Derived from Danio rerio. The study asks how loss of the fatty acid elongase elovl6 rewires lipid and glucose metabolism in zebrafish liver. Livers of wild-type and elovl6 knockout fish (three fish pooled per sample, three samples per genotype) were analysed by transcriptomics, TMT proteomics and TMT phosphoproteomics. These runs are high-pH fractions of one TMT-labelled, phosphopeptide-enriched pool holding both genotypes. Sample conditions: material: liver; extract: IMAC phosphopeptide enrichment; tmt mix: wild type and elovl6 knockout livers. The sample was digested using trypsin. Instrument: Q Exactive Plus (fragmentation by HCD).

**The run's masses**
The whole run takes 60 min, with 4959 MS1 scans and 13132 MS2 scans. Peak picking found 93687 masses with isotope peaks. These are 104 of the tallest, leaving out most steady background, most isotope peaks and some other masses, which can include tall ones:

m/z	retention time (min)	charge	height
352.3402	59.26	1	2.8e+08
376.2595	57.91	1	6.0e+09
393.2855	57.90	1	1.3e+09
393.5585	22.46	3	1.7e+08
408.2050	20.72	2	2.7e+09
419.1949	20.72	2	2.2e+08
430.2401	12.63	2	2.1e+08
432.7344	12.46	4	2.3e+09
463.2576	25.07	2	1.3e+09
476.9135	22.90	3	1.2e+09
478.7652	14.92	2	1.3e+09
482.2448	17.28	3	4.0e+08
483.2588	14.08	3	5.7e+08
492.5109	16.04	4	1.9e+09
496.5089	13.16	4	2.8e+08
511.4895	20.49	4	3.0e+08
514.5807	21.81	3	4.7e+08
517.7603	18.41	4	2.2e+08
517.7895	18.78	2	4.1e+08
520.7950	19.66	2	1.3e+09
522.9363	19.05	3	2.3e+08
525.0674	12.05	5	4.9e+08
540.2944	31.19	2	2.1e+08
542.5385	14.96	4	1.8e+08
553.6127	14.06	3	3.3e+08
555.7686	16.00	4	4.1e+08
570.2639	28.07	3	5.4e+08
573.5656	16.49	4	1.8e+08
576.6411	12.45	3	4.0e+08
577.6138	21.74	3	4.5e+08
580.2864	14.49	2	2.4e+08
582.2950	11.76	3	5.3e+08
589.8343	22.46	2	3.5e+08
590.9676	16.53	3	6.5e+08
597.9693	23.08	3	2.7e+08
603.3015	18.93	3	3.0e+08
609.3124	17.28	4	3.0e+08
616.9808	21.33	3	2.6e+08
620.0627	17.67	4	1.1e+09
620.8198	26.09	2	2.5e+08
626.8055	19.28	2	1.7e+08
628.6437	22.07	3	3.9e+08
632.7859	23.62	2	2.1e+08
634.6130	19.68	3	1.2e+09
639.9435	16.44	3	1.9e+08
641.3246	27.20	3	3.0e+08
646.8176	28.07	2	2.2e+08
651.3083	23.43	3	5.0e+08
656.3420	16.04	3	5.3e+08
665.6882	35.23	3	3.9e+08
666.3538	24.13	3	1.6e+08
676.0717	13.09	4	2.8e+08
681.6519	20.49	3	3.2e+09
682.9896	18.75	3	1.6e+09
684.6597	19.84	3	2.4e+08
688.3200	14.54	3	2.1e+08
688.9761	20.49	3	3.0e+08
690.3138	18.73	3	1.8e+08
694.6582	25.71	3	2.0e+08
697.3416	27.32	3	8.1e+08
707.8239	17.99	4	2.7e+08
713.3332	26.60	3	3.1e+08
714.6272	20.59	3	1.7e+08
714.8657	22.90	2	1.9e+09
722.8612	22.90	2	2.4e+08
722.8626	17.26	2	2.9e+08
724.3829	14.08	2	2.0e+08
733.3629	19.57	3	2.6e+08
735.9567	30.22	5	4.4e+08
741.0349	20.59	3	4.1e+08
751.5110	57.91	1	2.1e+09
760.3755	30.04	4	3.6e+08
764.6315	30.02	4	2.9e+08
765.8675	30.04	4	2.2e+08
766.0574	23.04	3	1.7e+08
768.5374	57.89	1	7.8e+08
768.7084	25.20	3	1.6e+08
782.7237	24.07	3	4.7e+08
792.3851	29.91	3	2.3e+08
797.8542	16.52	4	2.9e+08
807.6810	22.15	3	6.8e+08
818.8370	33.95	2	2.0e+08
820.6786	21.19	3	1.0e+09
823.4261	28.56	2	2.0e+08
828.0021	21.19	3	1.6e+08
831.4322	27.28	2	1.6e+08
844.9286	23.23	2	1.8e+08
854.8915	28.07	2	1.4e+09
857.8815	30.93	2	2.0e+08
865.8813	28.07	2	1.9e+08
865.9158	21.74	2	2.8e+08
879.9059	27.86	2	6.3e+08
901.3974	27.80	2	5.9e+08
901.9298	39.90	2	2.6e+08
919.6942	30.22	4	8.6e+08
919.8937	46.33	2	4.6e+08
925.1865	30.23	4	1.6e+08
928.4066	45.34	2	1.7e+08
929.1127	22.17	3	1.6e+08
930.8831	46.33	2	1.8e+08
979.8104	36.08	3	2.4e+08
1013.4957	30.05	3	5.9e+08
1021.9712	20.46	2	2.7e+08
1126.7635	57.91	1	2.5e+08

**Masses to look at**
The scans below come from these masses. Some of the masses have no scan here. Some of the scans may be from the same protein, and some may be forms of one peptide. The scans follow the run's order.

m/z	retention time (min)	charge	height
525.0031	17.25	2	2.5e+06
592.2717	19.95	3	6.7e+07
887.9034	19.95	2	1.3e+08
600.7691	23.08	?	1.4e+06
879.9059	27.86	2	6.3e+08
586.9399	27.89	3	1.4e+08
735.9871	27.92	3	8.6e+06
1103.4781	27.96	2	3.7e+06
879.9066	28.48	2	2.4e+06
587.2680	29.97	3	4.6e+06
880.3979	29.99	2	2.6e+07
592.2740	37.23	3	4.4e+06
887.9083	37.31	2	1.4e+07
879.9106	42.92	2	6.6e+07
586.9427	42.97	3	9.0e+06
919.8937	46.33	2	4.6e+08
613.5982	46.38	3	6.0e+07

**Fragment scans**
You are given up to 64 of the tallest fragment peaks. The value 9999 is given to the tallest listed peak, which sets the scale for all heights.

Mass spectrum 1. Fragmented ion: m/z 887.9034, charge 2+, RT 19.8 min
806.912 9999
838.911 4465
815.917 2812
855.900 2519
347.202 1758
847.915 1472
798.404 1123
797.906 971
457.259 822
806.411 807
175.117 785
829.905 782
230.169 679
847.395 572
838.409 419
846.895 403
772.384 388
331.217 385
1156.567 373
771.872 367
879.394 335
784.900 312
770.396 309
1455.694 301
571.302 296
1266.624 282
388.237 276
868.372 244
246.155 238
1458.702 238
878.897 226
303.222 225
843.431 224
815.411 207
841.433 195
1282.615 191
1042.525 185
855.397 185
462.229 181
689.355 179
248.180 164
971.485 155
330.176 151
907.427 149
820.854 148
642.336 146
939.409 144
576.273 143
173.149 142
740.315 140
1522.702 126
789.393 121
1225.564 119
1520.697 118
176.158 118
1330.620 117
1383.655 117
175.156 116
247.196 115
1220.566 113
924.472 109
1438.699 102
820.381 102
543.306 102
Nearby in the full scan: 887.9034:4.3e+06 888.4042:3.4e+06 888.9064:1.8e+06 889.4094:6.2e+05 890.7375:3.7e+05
Identified fragments: 175.117 [y1], 230.169 [tag ion], 246.155 [y2], 303.222 [a1], 330.176 [y3-NH3], 331.217 [b1], 347.202 [y3], 388.237 [b2], 457.259 [b3-H3PO4], 462.229 [y4], 571.302 [b4-H3PO4], 576.273 [y5], 642.336 [b5-H3PO4], 689.355 [y6], 740.315 [b5], 770.396 [b6-H3PO4], 838.911 [parent-H3PO4++], 841.433 [b7-H3PO4], 843.431 [y8-CH4SO], 855.900 [parent-CH4SO++], 868.372 [b6], 878.897 [parent-H2O++], 879.394 [parent-NH3++], 907.427 [y8], 939.409 [b7], 971.485 [y9-CH4SO], 1042.525 [y10-CH4SO], 1156.567 [y11-CH4SO], 1220.566 [y11], 1330.620 [b11-H3PO4]
Call: [TMT6plex]-TGS[Phospho]NAQAM[Oxidation]LNDTAR
Assignment confidence: very strong, 99%

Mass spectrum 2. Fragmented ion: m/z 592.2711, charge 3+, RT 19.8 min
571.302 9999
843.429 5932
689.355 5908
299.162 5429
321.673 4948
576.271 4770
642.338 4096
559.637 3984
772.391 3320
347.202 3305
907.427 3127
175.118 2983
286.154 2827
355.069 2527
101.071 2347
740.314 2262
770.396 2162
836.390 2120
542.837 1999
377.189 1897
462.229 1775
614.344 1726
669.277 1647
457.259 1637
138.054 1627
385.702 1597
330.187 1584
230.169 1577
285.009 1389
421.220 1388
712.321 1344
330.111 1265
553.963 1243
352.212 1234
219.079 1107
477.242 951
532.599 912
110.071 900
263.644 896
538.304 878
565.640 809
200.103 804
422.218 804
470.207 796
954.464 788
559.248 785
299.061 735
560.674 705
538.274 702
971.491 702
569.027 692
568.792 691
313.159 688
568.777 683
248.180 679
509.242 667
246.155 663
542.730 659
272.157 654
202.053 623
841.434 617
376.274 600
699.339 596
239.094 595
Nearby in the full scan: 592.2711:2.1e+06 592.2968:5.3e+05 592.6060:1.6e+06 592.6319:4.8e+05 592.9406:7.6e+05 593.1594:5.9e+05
The same neutral mass as scan 1, at another charge and at about the same time. A modification may sit on another residue here, which would move the fragments between the two sites. Shared peaks include that scan's b5, y1, y2, y3, y4, y5, y6 and y8.
Identified fragments: 101.071 [immonium Q], 175.118 [y1], 200.103 [internal AQ], 219.079 [internal AM[Oxidation]], 230.169 [tag ion], 246.155 [y2], 347.202 [y3], 457.259 [b3-H3PO4], 462.229 [y4], 509.242 [y9-H2O++], 559.248 [y5-NH3], 571.302 [b4-H3PO4], 576.271 [y5], 642.338 [b5-H3PO4], 669.277 [b4], 689.355 [y6], 712.321 [a5], 740.314 [b5], 770.396 [b6-H3PO4], 772.391 [y7-CH4SO], 836.390 [y7], 841.434 [b7-H3PO4], 843.429 [y8-CH4SO], 907.427 [y8], 971.491 [y9-CH4SO]
Call: [TMT6plex]-T[Phospho]GSNAQAM[Oxidation]LNDTAR
Assignment confidence: weak, 55%
Other possibilities: [TMT6plex]-TGS[Phospho]NAQAM[Oxidation]LNDTAR [weak, 40%]
These differ only in where the modification sits.

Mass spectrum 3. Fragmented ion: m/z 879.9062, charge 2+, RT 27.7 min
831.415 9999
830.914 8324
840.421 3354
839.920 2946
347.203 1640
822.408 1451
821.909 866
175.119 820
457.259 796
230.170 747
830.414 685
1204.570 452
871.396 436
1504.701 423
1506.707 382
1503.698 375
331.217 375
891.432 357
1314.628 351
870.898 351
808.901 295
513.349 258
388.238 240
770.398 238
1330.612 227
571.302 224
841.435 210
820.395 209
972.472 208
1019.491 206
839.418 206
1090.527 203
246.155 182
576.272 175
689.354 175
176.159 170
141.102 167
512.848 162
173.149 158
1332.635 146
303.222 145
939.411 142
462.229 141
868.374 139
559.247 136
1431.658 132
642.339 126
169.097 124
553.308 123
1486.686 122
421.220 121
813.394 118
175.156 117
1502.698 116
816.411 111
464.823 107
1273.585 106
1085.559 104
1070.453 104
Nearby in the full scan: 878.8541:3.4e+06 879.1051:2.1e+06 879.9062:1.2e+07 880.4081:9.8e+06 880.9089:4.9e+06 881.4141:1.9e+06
Relative to scan 1, this peptide measures about 15.99 Da lighter. Shared peaks include that scan's b6, b7, y1, y2, y3, y4, y5 and y6. Shifted by that mass: that scan's y8 to 891.432, y11 to 1204.570.
Identified fragments: 175.119 [y1], 230.170 [tag ion], 246.155 [y2], 303.222 [a1], 331.217 [b1], 347.203 [y3], 388.238 [b2], 457.259 [b3-H3PO4], 462.229 [y4], 559.247 [y5-NH3], 571.302 [b4-H3PO4], 576.272 [y5], 642.339 [b5-H3PO4], 689.354 [y6], 770.398 [b6-H3PO4], 820.395 [y7], 830.914 [parent-H3PO4++], 831.415 [parent-H3PO4++ isotope], 841.435 [b7-H3PO4], 868.374 [b6], 870.898 [parent-H2O++], 871.396 [parent-NH3++], 891.432 [y8], 939.411 [b7], 972.472 [b8-H3PO4], 1019.491 [y9], 1070.453 [b8], 1085.559 [b9-H3PO4], 1090.527 [y10], 1204.570 [y11], 1273.585 [y12-H3PO4], 1314.628 [b11-H3PO4], 1330.612 [y13-H3PO4]
Call: [TMT6plex]-TGS[Phospho]NAQAMLNDTAR
Assignment confidence: very strong, 99%

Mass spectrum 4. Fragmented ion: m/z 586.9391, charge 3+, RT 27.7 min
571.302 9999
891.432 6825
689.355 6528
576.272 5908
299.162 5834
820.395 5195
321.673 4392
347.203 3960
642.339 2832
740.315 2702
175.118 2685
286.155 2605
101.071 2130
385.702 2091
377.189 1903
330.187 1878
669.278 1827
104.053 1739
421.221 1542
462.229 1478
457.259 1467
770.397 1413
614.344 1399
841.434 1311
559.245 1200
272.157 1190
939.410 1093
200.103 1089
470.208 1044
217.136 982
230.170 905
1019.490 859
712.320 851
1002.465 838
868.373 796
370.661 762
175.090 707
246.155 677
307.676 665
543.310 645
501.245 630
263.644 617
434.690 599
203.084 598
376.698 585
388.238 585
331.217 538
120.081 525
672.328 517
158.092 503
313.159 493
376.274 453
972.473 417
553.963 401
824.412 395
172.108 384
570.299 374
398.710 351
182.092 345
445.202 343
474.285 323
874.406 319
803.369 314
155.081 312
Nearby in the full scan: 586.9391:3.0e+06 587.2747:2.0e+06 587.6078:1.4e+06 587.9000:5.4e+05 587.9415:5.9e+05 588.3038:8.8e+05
Same neutral mass as scan 3, in a different charge state and at about the same time. Recurring here: that scan's y2, y3, y4, y5, y6, y7, y8 and y9.
Identified fragments: 101.071 [immonium Q], 104.053 [immonium M], 158.092 [y1-NH3], 172.108 [internal AQ-CO], 175.090 [internal AM-CO], 175.118 [y1], 200.103 [internal AQ], 203.084 [internal AM], 230.170 [tag ion], 246.155 [y2], 331.217 [b1], 347.203 [y3], 388.238 [b2], 445.202 [y4-NH3], 457.259 [b3-H3PO4], 462.229 [y4], 501.245 [y9-H2O++], 559.245 [y5-NH3], 571.302 [b4-H3PO4], 576.272 [y5], 642.339 [b5-H3PO4], 669.278 [b4], 672.328 [y6-NH3], 689.355 [y6], 712.320 [a5], 740.315 [b5], 770.397 [b6-H3PO4], 803.369 [y7-NH3], 820.395 [y7], 841.434 [b7-H3PO4], 868.373 [b6], 874.406 [y8-NH3], 891.432 [y8], 939.410 [b7], 972.473 [b8-H3PO4], 1002.465 [y9-NH3], 1019.490 [y9]
Call: [TMT6plex]-TGS[Phospho]NAQAMLNDTAR
Assignment confidence: very strong, 99%

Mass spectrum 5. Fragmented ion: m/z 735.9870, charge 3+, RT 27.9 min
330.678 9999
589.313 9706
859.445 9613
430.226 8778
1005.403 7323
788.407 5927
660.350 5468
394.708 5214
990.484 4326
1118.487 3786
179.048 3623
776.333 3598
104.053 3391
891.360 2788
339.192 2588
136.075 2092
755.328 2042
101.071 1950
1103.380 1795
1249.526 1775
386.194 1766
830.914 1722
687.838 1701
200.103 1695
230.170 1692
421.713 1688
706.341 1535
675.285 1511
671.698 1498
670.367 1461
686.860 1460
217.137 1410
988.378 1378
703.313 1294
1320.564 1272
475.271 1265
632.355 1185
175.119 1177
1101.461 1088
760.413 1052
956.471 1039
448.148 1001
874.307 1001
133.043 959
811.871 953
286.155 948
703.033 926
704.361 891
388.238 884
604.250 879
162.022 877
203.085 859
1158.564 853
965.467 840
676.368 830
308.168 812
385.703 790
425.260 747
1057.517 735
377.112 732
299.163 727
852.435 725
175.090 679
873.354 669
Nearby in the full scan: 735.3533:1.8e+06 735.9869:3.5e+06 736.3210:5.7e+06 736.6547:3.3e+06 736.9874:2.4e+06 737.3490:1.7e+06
Identified fragments: 101.071 [immonium Q], 104.053 [immonium M], 133.043 [immonium C(cam)], 175.090 [internal AM-CO], 179.048 [y1], 200.103 [internal AQ], 203.085 [internal AM], 230.170 [tag ion], 377.112 [y3-H3PO4], 388.238 [b2], 448.148 [y4-H3PO4], 475.271 [b3], 589.313 [b4], 604.250 [y5-H3PO4], 632.355 [a5], 660.350 [b5], 675.285 [y6-H3PO4], 760.413 [a6], 776.333 [y7-H3PO4], 788.407 [b6], 830.914 [b14++], 859.445 [b7], 874.307 [y7], 891.360 [y8-H3PO4], 965.467 [b17-H3PO4++], 990.484 [b8], 1005.403 [y9-H3PO4], 1103.380 [y9], 1118.487 [y10-H3PO4], 1249.526 [y11-H3PO4], 1320.564 [y12-H3PO4]
Call: [TMT6plex]-TGSNAQAMLNDTARAS[Phospho]EC[Carbamidomethyl]
Assignment confidence: very strong, 99%

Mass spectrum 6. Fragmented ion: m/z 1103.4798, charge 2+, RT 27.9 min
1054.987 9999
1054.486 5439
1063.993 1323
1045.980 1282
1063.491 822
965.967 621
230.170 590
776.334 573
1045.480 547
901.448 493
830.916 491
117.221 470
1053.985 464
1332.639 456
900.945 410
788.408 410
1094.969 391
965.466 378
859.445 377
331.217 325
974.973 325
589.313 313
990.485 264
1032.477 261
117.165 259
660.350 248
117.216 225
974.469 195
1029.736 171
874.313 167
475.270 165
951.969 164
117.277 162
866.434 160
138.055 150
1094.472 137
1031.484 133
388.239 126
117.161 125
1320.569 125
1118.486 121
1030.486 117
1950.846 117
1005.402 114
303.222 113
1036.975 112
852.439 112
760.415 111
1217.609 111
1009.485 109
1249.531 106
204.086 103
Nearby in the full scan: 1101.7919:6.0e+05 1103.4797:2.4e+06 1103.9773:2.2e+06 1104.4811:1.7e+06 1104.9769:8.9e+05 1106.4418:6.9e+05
The same neutral mass as scan 5, in a different charge state and at about the same time. Shared peaks include scan 5's b3, b4, b5, b6, b7, b8, b14++ and y7.
Identified fragments: 230.170 [tag ion], 303.222 [a1], 331.217 [b1], 388.239 [b2], 475.270 [b3], 589.313 [b4], 660.350 [b5], 760.415 [a6], 776.334 [y7-H3PO4], 788.408 [b6], 830.916 [b14++], 859.445 [b7], 866.434 [b15++], 874.313 [y7], 900.945 [b16-H3PO4++], 901.448 [b16-H3PO4++ isotope], 965.466 [b17-H3PO4++], 965.967 [b17-H3PO4++ isotope], 990.485 [b8], 1005.402 [y9-H3PO4], 1054.486 [parent-H3PO4++], 1054.987 [parent-H3PO4++ isotope], 1094.472 [parent-H2O++], 1094.969 [parent-NH3++], 1118.486 [y10-H3PO4], 1217.609 [b10], 1249.531 [y11-H3PO4], 1320.569 [y12-H3PO4], 1332.639 [b11]
Call: [TMT6plex]-TGSNAQAMLNDTARAS[Phospho]EC[Carbamidomethyl]
Assignment confidence: very strong, 99%

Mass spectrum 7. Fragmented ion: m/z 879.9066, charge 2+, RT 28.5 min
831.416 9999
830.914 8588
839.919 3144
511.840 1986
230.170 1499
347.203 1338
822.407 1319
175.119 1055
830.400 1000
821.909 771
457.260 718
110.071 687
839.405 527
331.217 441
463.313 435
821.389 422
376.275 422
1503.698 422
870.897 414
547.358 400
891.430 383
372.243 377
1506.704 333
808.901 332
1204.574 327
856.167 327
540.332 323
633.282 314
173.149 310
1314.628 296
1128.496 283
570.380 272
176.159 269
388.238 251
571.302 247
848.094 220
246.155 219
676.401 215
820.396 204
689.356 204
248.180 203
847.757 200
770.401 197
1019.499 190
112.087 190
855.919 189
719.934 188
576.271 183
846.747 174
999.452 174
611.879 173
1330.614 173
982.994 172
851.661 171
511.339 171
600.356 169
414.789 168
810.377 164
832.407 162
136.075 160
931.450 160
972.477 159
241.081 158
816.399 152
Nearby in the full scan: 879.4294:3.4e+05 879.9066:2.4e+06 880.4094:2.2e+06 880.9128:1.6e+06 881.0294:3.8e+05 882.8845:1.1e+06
Same precursor as scan 3. The peaks in common include that scan's y2, y3, y5, y6, y7, y8, y9 and y11.
Identified fragments: 112.087 [immonium R-NH3], 175.119 [y1], 230.170 [tag ion], 246.155 [y2], 331.217 [b1], 347.203 [y3], 388.238 [b2], 457.260 [b3-H3PO4], 571.302 [b4-H3PO4], 576.271 [y5], 689.356 [y6], 770.401 [b6-H3PO4], 820.396 [y7], 830.914 [parent-H3PO4++], 831.416 [parent-H3PO4++ isotope], 870.897 [parent-H2O++], 891.430 [y8], 972.477 [b8-H3PO4], 1019.499 [y9], 1204.574 [y11], 1314.628 [b11-H3PO4], 1330.614 [y13-H3PO4]
Call: [TMT6plex]-TGS[Phospho]NAQAMLNDTAR
Assignment confidence: very strong, 99%

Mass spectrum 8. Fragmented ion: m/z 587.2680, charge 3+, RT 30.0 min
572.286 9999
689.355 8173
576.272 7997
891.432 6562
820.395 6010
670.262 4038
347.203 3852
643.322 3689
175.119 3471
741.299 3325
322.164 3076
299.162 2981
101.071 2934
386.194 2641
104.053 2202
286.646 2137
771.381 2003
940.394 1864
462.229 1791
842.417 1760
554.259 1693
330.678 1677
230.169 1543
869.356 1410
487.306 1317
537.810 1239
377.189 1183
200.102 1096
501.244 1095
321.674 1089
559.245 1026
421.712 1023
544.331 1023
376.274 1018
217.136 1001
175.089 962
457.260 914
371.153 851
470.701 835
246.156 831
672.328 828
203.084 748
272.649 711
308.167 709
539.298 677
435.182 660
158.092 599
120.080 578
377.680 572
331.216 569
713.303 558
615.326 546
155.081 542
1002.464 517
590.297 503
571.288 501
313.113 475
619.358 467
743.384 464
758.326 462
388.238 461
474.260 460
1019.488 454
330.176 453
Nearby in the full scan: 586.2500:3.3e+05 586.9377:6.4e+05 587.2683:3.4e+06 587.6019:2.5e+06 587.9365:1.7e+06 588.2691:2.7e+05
Compared with scan 7, the neutral mass is about 0.98 Da heavier. Recurring here: scan 7's y1, y2, y3, y5, y6, y7, y8 and y9.
Identified fragments: 101.071 [immonium Q], 104.053 [immonium M], 158.092 [y1-NH3], 175.089 [internal AM-CO], 175.119 [y1], 200.102 [internal AQ], 203.084 [internal AM], 230.169 [tag ion], 246.156 [y2], 330.176 [y3-NH3], 331.216 [b1], 347.203 [y3], 388.238 [b2], 457.260 [b3-H3PO4], 462.229 [y4], 501.244 [y9-H2O++], 559.245 [y5-NH3], 572.286 [b4-H3PO4], 576.272 [y5], 643.322 [b5-H3PO4], 670.262 [b4], 672.328 [y6-NH3], 689.355 [y6], 713.303 [a5], 741.299 [b5], 771.381 [b6-H3PO4], 820.395 [y7], 842.417 [b7-H3PO4], 869.356 [b6], 891.432 [y8], 940.394 [b7], 1002.464 [y9-NH3], 1019.488 [y9]
Call: [TMT6plex]-TGS[Phospho]N[Deamidated]AQAMLNDTAR
Assignment confidence: strong, 90%

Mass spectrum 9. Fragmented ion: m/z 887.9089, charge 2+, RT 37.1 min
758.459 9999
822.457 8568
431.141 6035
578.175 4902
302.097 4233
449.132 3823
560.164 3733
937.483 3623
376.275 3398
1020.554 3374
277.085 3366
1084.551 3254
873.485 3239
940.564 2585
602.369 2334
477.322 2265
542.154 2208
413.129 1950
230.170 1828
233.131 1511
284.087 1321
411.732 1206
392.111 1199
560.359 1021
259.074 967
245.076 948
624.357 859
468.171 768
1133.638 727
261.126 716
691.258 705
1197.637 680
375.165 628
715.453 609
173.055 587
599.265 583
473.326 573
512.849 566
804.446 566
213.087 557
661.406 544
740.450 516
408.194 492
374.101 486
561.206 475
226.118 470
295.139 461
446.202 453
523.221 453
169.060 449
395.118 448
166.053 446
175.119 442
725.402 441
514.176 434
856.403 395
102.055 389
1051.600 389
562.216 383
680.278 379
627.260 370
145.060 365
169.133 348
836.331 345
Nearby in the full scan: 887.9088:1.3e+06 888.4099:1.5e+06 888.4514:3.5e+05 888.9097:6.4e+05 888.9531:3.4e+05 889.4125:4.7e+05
Identified fragments: 102.055 [a1], 145.060 [internal GD-CO], 169.060 [b2-H2O], 173.055 [internal GD], 213.087 [internal DP], 230.170 [tag ion], 233.131 [internal M[Oxidation]I-CO], 245.076 [internal DE], 259.074 [internal EM[Oxidation]-H2O], 261.126 [internal M[Oxidation]I], 277.085 [internal EM[Oxidation]], 284.087 [b3-H2O], 302.097 [b3], 374.101 [internal DEM[Oxidation]-H2O], 376.275 [y1], 392.111 [internal DEM[Oxidation]], 408.194 [internal M[Oxidation]IF], 413.129 [b4-H2O], 431.141 [b4], 449.132 [internal GDEM[Oxidation]], 477.322 [y2], 514.176 [b5-CH4SO], 523.221 [internal M[Oxidation]IFD], 560.164 [b5-H2O], 560.359 [y3-CH4SO], 578.175 [b5], 624.357 [y3], 627.260 [b6-CH4SO], 661.406 [y4-CH4SO], 691.258 [b6], 725.402 [y4], 758.459 [y5-CH4SO], 804.446 [y5-H2O], 822.457 [y5], 873.485 [y6-CH4SO], 937.483 [y6], 1020.554 [y7-CH4SO], 1084.551 [y7], 1133.638 [y8-CH4SO], 1197.637 [y8]
Call: [Acetyl]-SGDEM[Oxidation]IFDPTM[Oxidation]TK[TMT6plex]
Assignment confidence: very strong, 99%

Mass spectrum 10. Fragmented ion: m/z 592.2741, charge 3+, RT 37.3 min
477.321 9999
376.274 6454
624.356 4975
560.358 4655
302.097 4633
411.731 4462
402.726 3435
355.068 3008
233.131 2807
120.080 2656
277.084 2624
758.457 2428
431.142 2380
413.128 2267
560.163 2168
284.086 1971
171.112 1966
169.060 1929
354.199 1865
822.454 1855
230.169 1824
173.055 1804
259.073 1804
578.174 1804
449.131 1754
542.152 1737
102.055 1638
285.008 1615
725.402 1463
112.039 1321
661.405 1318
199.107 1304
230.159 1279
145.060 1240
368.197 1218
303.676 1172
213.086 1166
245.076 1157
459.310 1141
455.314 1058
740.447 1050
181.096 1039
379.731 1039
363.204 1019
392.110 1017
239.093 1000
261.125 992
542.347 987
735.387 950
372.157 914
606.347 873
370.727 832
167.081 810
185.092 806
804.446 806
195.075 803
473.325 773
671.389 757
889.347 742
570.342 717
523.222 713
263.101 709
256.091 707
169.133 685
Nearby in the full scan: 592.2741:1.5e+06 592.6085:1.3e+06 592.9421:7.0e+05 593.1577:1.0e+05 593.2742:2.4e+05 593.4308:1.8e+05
The same neutral mass as scan 9, at another charge and at about the same time. Recurring here: that scan's b3, b4, b5, y1, y2, y3, y4 and y5.
Identified fragments: 102.055 [a1], 120.080 [immonium F], 145.060 [internal GD-CO], 169.060 [b2-H2O], 171.112 [internal PT-CO], 173.055 [internal GD], 181.096 [internal PT-H2O], 185.092 [internal DP-CO], 199.107 [internal PT], 213.086 [internal DP], 230.159 [y2-H2O++], 230.169 [tag ion], 233.131 [internal M[Oxidation]I-CO], 245.076 [internal DE], 259.073 [internal EM[Oxidation]-H2O], 261.125 [internal M[Oxidation]I], 263.101 [internal FD], 277.084 [internal EM[Oxidation]], 284.086 [b3-H2O], 302.097 [b3], 303.676 [y3-H2O++], 354.199 [y4-H2O++], 363.204 [y4++], 376.274 [y1], 379.731 [y5-CH4SO++], 392.110 [internal DEM[Oxidation]], 402.726 [y5-H2O++], 411.731 [y5++], 413.128 [b4-H2O], 431.142 [b4], 449.131 [internal GDEM[Oxidation]], 459.310 [y2-H2O], 477.321 [y2], 523.222 [internal M[Oxidation]IFD], 560.163 [b5-H2O], 560.358 [y3-CH4SO], 578.174 [b5], 606.347 [y3-H2O], 624.356 [y3], 661.405 [y4-CH4SO], 725.402 [y4], 758.457 [y5-CH4SO], 804.446 [y5-H2O], 822.454 [y5], 889.347 [b8-CH4SO]
Call: [Acetyl]-SGDEM[Oxidation]IFDPTM[Oxidation]TK[TMT6plex]
Assignment confidence: very strong, 99%

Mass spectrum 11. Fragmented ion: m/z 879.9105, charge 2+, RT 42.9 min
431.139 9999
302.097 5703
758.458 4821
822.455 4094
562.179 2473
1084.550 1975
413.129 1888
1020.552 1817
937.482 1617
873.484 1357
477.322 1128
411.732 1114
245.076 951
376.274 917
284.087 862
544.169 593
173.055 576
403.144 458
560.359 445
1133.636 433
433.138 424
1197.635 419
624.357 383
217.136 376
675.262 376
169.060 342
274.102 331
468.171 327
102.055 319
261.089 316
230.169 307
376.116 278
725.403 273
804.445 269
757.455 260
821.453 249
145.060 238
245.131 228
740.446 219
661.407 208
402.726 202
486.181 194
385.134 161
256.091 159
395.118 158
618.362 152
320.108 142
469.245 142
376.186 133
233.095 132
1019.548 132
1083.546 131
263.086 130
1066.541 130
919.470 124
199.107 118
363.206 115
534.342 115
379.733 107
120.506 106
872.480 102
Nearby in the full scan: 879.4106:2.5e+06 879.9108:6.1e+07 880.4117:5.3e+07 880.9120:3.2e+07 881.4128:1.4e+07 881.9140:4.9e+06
Relative to scan 10, the neutral mass is about 15.99 Da lighter. Recurring here: scan 10's b3, b4, y1, y2, y3, y4 and y5. Moved by the same mass: that scan's b5 to 562.179.
Identified fragments: 102.055 [a1], 145.060 [internal GD-CO], 169.060 [b2-H2O], 173.055 [internal GD], 199.107 [internal PT], 217.136 [internal MI-CO], 230.169 [tag ion], 233.095 [internal EM-CO], 245.076 [internal DE], 245.131 [internal MI], 261.089 [internal EM], 274.102 [a3], 284.087 [b3-H2O], 302.097 [b3], 376.116 [internal DEM], 376.186 [internal IFD], 376.274 [y1], 403.144 [a4], 413.129 [b4-H2O], 431.139 [b4], 433.138 [internal GDEM], 469.245 [y6++], 477.322 [y2], 544.169 [b5-H2O], 560.359 [y3-CH4SO], 562.179 [b5], 624.357 [y3], 661.407 [y4-CH4SO], 675.262 [b6], 725.403 [y4], 758.458 [y5-CH4SO], 804.445 [y5-H2O], 822.455 [y5], 873.484 [y6-CH4SO], 919.470 [y6-H2O], 937.482 [y6], 1020.552 [y7-CH4SO], 1066.541 [y7-H2O], 1084.550 [y7], 1133.636 [y8-CH4SO], 1197.635 [y8]
Call: [Acetyl]-SGDEMIFDPTM[Oxidation]TK[TMT6plex]
Assignment confidence: very strong, 99%

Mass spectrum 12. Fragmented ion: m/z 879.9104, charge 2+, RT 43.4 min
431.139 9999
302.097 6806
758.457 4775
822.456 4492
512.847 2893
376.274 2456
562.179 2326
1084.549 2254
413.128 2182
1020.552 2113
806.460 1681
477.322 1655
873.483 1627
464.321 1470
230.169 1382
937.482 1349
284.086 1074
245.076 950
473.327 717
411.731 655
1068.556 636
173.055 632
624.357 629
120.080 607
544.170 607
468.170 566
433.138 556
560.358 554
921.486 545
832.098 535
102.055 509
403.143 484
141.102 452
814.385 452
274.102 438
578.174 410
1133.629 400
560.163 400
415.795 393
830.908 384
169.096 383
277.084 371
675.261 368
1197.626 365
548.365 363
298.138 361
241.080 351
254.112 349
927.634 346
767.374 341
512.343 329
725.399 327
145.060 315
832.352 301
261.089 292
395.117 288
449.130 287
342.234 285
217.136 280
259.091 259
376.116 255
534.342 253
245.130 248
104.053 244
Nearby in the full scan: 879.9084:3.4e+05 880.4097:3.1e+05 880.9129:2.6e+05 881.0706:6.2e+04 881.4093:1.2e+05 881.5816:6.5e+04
The same precursor as scan 11. The peaks in common include scan 11's y1, y2, y3, y4, y5, y6, y7 and y8.
Identified fragments: 102.055 [a1], 104.053 [immonium M], 120.080 [immonium F], 145.060 [internal GD-CO], 173.055 [internal GD], 217.136 [internal MI-CO], 230.169 [tag ion], 245.076 [internal DE], 245.130 [internal MI], 261.089 [internal EM], 274.102 [a3], 284.086 [b3-H2O], 302.097 [b3], 376.116 [internal DEM], 376.274 [y1], 403.143 [a4], 413.128 [b4-H2O], 431.139 [b4], 433.138 [internal GDEM], 477.322 [y2], 544.170 [b5-H2O], 560.358 [y3-CH4SO], 562.179 [b5], 624.357 [y3], 675.261 [b6], 725.399 [y4], 758.457 [y5-CH4SO], 822.456 [y5], 873.483 [y6-CH4SO], 937.482 [y6], 1020.552 [y7-CH4SO], 1084.549 [y7], 1133.629 [y8-CH4SO], 1197.626 [y8]
Call: [Acetyl]-SGDEMIFDPTM[Oxidation]TK[TMT6plex]
Assignment confidence: very strong, 99%

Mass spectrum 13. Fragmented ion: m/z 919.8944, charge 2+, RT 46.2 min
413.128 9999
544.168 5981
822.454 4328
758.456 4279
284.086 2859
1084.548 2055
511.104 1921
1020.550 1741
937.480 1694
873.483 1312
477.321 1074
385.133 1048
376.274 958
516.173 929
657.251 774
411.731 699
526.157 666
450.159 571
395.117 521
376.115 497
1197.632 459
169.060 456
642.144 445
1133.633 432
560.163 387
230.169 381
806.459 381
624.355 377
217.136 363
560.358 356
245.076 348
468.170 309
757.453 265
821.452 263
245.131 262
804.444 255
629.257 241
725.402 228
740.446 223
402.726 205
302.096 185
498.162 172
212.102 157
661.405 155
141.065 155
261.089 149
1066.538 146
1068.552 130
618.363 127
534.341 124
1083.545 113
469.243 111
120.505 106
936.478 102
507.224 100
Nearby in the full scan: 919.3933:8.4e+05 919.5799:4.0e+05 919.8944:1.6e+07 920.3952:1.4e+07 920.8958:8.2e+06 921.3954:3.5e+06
Against scan 9, the neutral mass is about 63.97 Da heavier. Shared peaks include that scan's y1, y2, y3, y4, y5, y6, y7 and y8. Shifted by that mass: that scan's b5 to 642.144.
Identified fragments: 169.060 [b2-H3PO4], 217.136 [internal MI-CO], 230.169 [tag ion], 245.076 [internal DE], 245.131 [internal MI], 261.089 [internal EM], 284.086 [b3-H3PO4], 302.096 [internal GDE], 376.115 [internal DEM], 376.274 [y1], 413.128 [b4-H3PO4], 469.243 [y6++], 477.321 [y2], 507.224 [internal MIFD], 511.104 [b4], 544.168 [b5-H3PO4], 560.358 [y3-CH4SO], 624.355 [y3], 642.144 [b5], 657.251 [b6-H3PO4], 661.405 [y4-CH4SO], 725.402 [y4], 758.456 [y5-CH4SO], 804.444 [y5-H2O], 822.454 [y5], 873.483 [y6-CH4SO], 937.480 [y6], 1020.550 [y7-CH4SO], 1066.538 [y7-H2O], 1084.548 [y7], 1133.633 [y8-CH4SO], 1197.632 [y8]
Call: [Acetyl]-S[Phospho]GDEMIFDPTM[Oxidation]TK[TMT6plex]
Assignment confidence: very strong, 99%

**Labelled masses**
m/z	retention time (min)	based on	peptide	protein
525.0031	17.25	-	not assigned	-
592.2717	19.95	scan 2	[TMT6plex]-T[Phospho]GSNAQAM[Oxidation]LNDTAR (site uncertain)	fxyd3
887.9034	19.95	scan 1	[TMT6plex]-TGS[Phospho]NAQAM[Oxidation]LNDTAR	fxyd3
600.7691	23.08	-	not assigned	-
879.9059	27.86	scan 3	[TMT6plex]-TGS[Phospho]NAQAMLNDTAR	fxyd3
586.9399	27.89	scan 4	[TMT6plex]-TGS[Phospho]NAQAMLNDTAR	fxyd3
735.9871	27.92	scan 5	[TMT6plex]-TGSNAQAMLNDTARAS[Phospho]EC[Carbamidomethyl]	fxyd3
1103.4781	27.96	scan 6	[TMT6plex]-TGSNAQAMLNDTARAS[Phospho]EC[Carbamidomethyl]	fxyd3
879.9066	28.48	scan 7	[TMT6plex]-TGS[Phospho]NAQAMLNDTAR	fxyd3
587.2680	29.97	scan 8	[TMT6plex]-TGS[Phospho]N[Deamidated]AQAMLNDTAR	fxyd3
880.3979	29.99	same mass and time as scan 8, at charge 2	[TMT6plex]-TGS[Phospho]N[Deamidated]AQAMLNDTAR	fxyd3
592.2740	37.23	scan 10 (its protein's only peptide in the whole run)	[Acetyl]-SGDEM[Oxidation]IFDPTM[Oxidation]TK[TMT6plex]	eif2s2 (rests on one peptide)
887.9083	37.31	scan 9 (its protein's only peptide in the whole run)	[Acetyl]-SGDEM[Oxidation]IFDPTM[Oxidation]TK[TMT6plex]	eif2s2 (rests on one peptide)
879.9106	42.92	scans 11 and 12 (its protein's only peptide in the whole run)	[Acetyl]-SGDEMIFDPTM[Oxidation]TK[TMT6plex]	eif2s2 (rests on one peptide)
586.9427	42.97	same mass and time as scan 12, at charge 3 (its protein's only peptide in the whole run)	[Acetyl]-SGDEMIFDPTM[Oxidation]TK[TMT6plex]	eif2s2 (rests on one peptide)
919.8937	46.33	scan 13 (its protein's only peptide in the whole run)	[Acetyl]-S[Phospho]GDEMIFDPTM[Oxidation]TK[TMT6plex]	eif2s2 (rests on one peptide)
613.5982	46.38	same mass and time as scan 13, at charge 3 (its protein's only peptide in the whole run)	[Acetyl]-S[Phospho]GDEMIFDPTM[Oxidation]TK[TMT6plex]	eif2s2 (rests on one peptide)

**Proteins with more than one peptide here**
- Scans 1, 2, 3, 4, 5, 6, 7 and 8: 2 peptides of Phospholemman isoform X1 (fxyd3, A0AC58HGF2). These scans cover residues 72-89 of its 89 residues.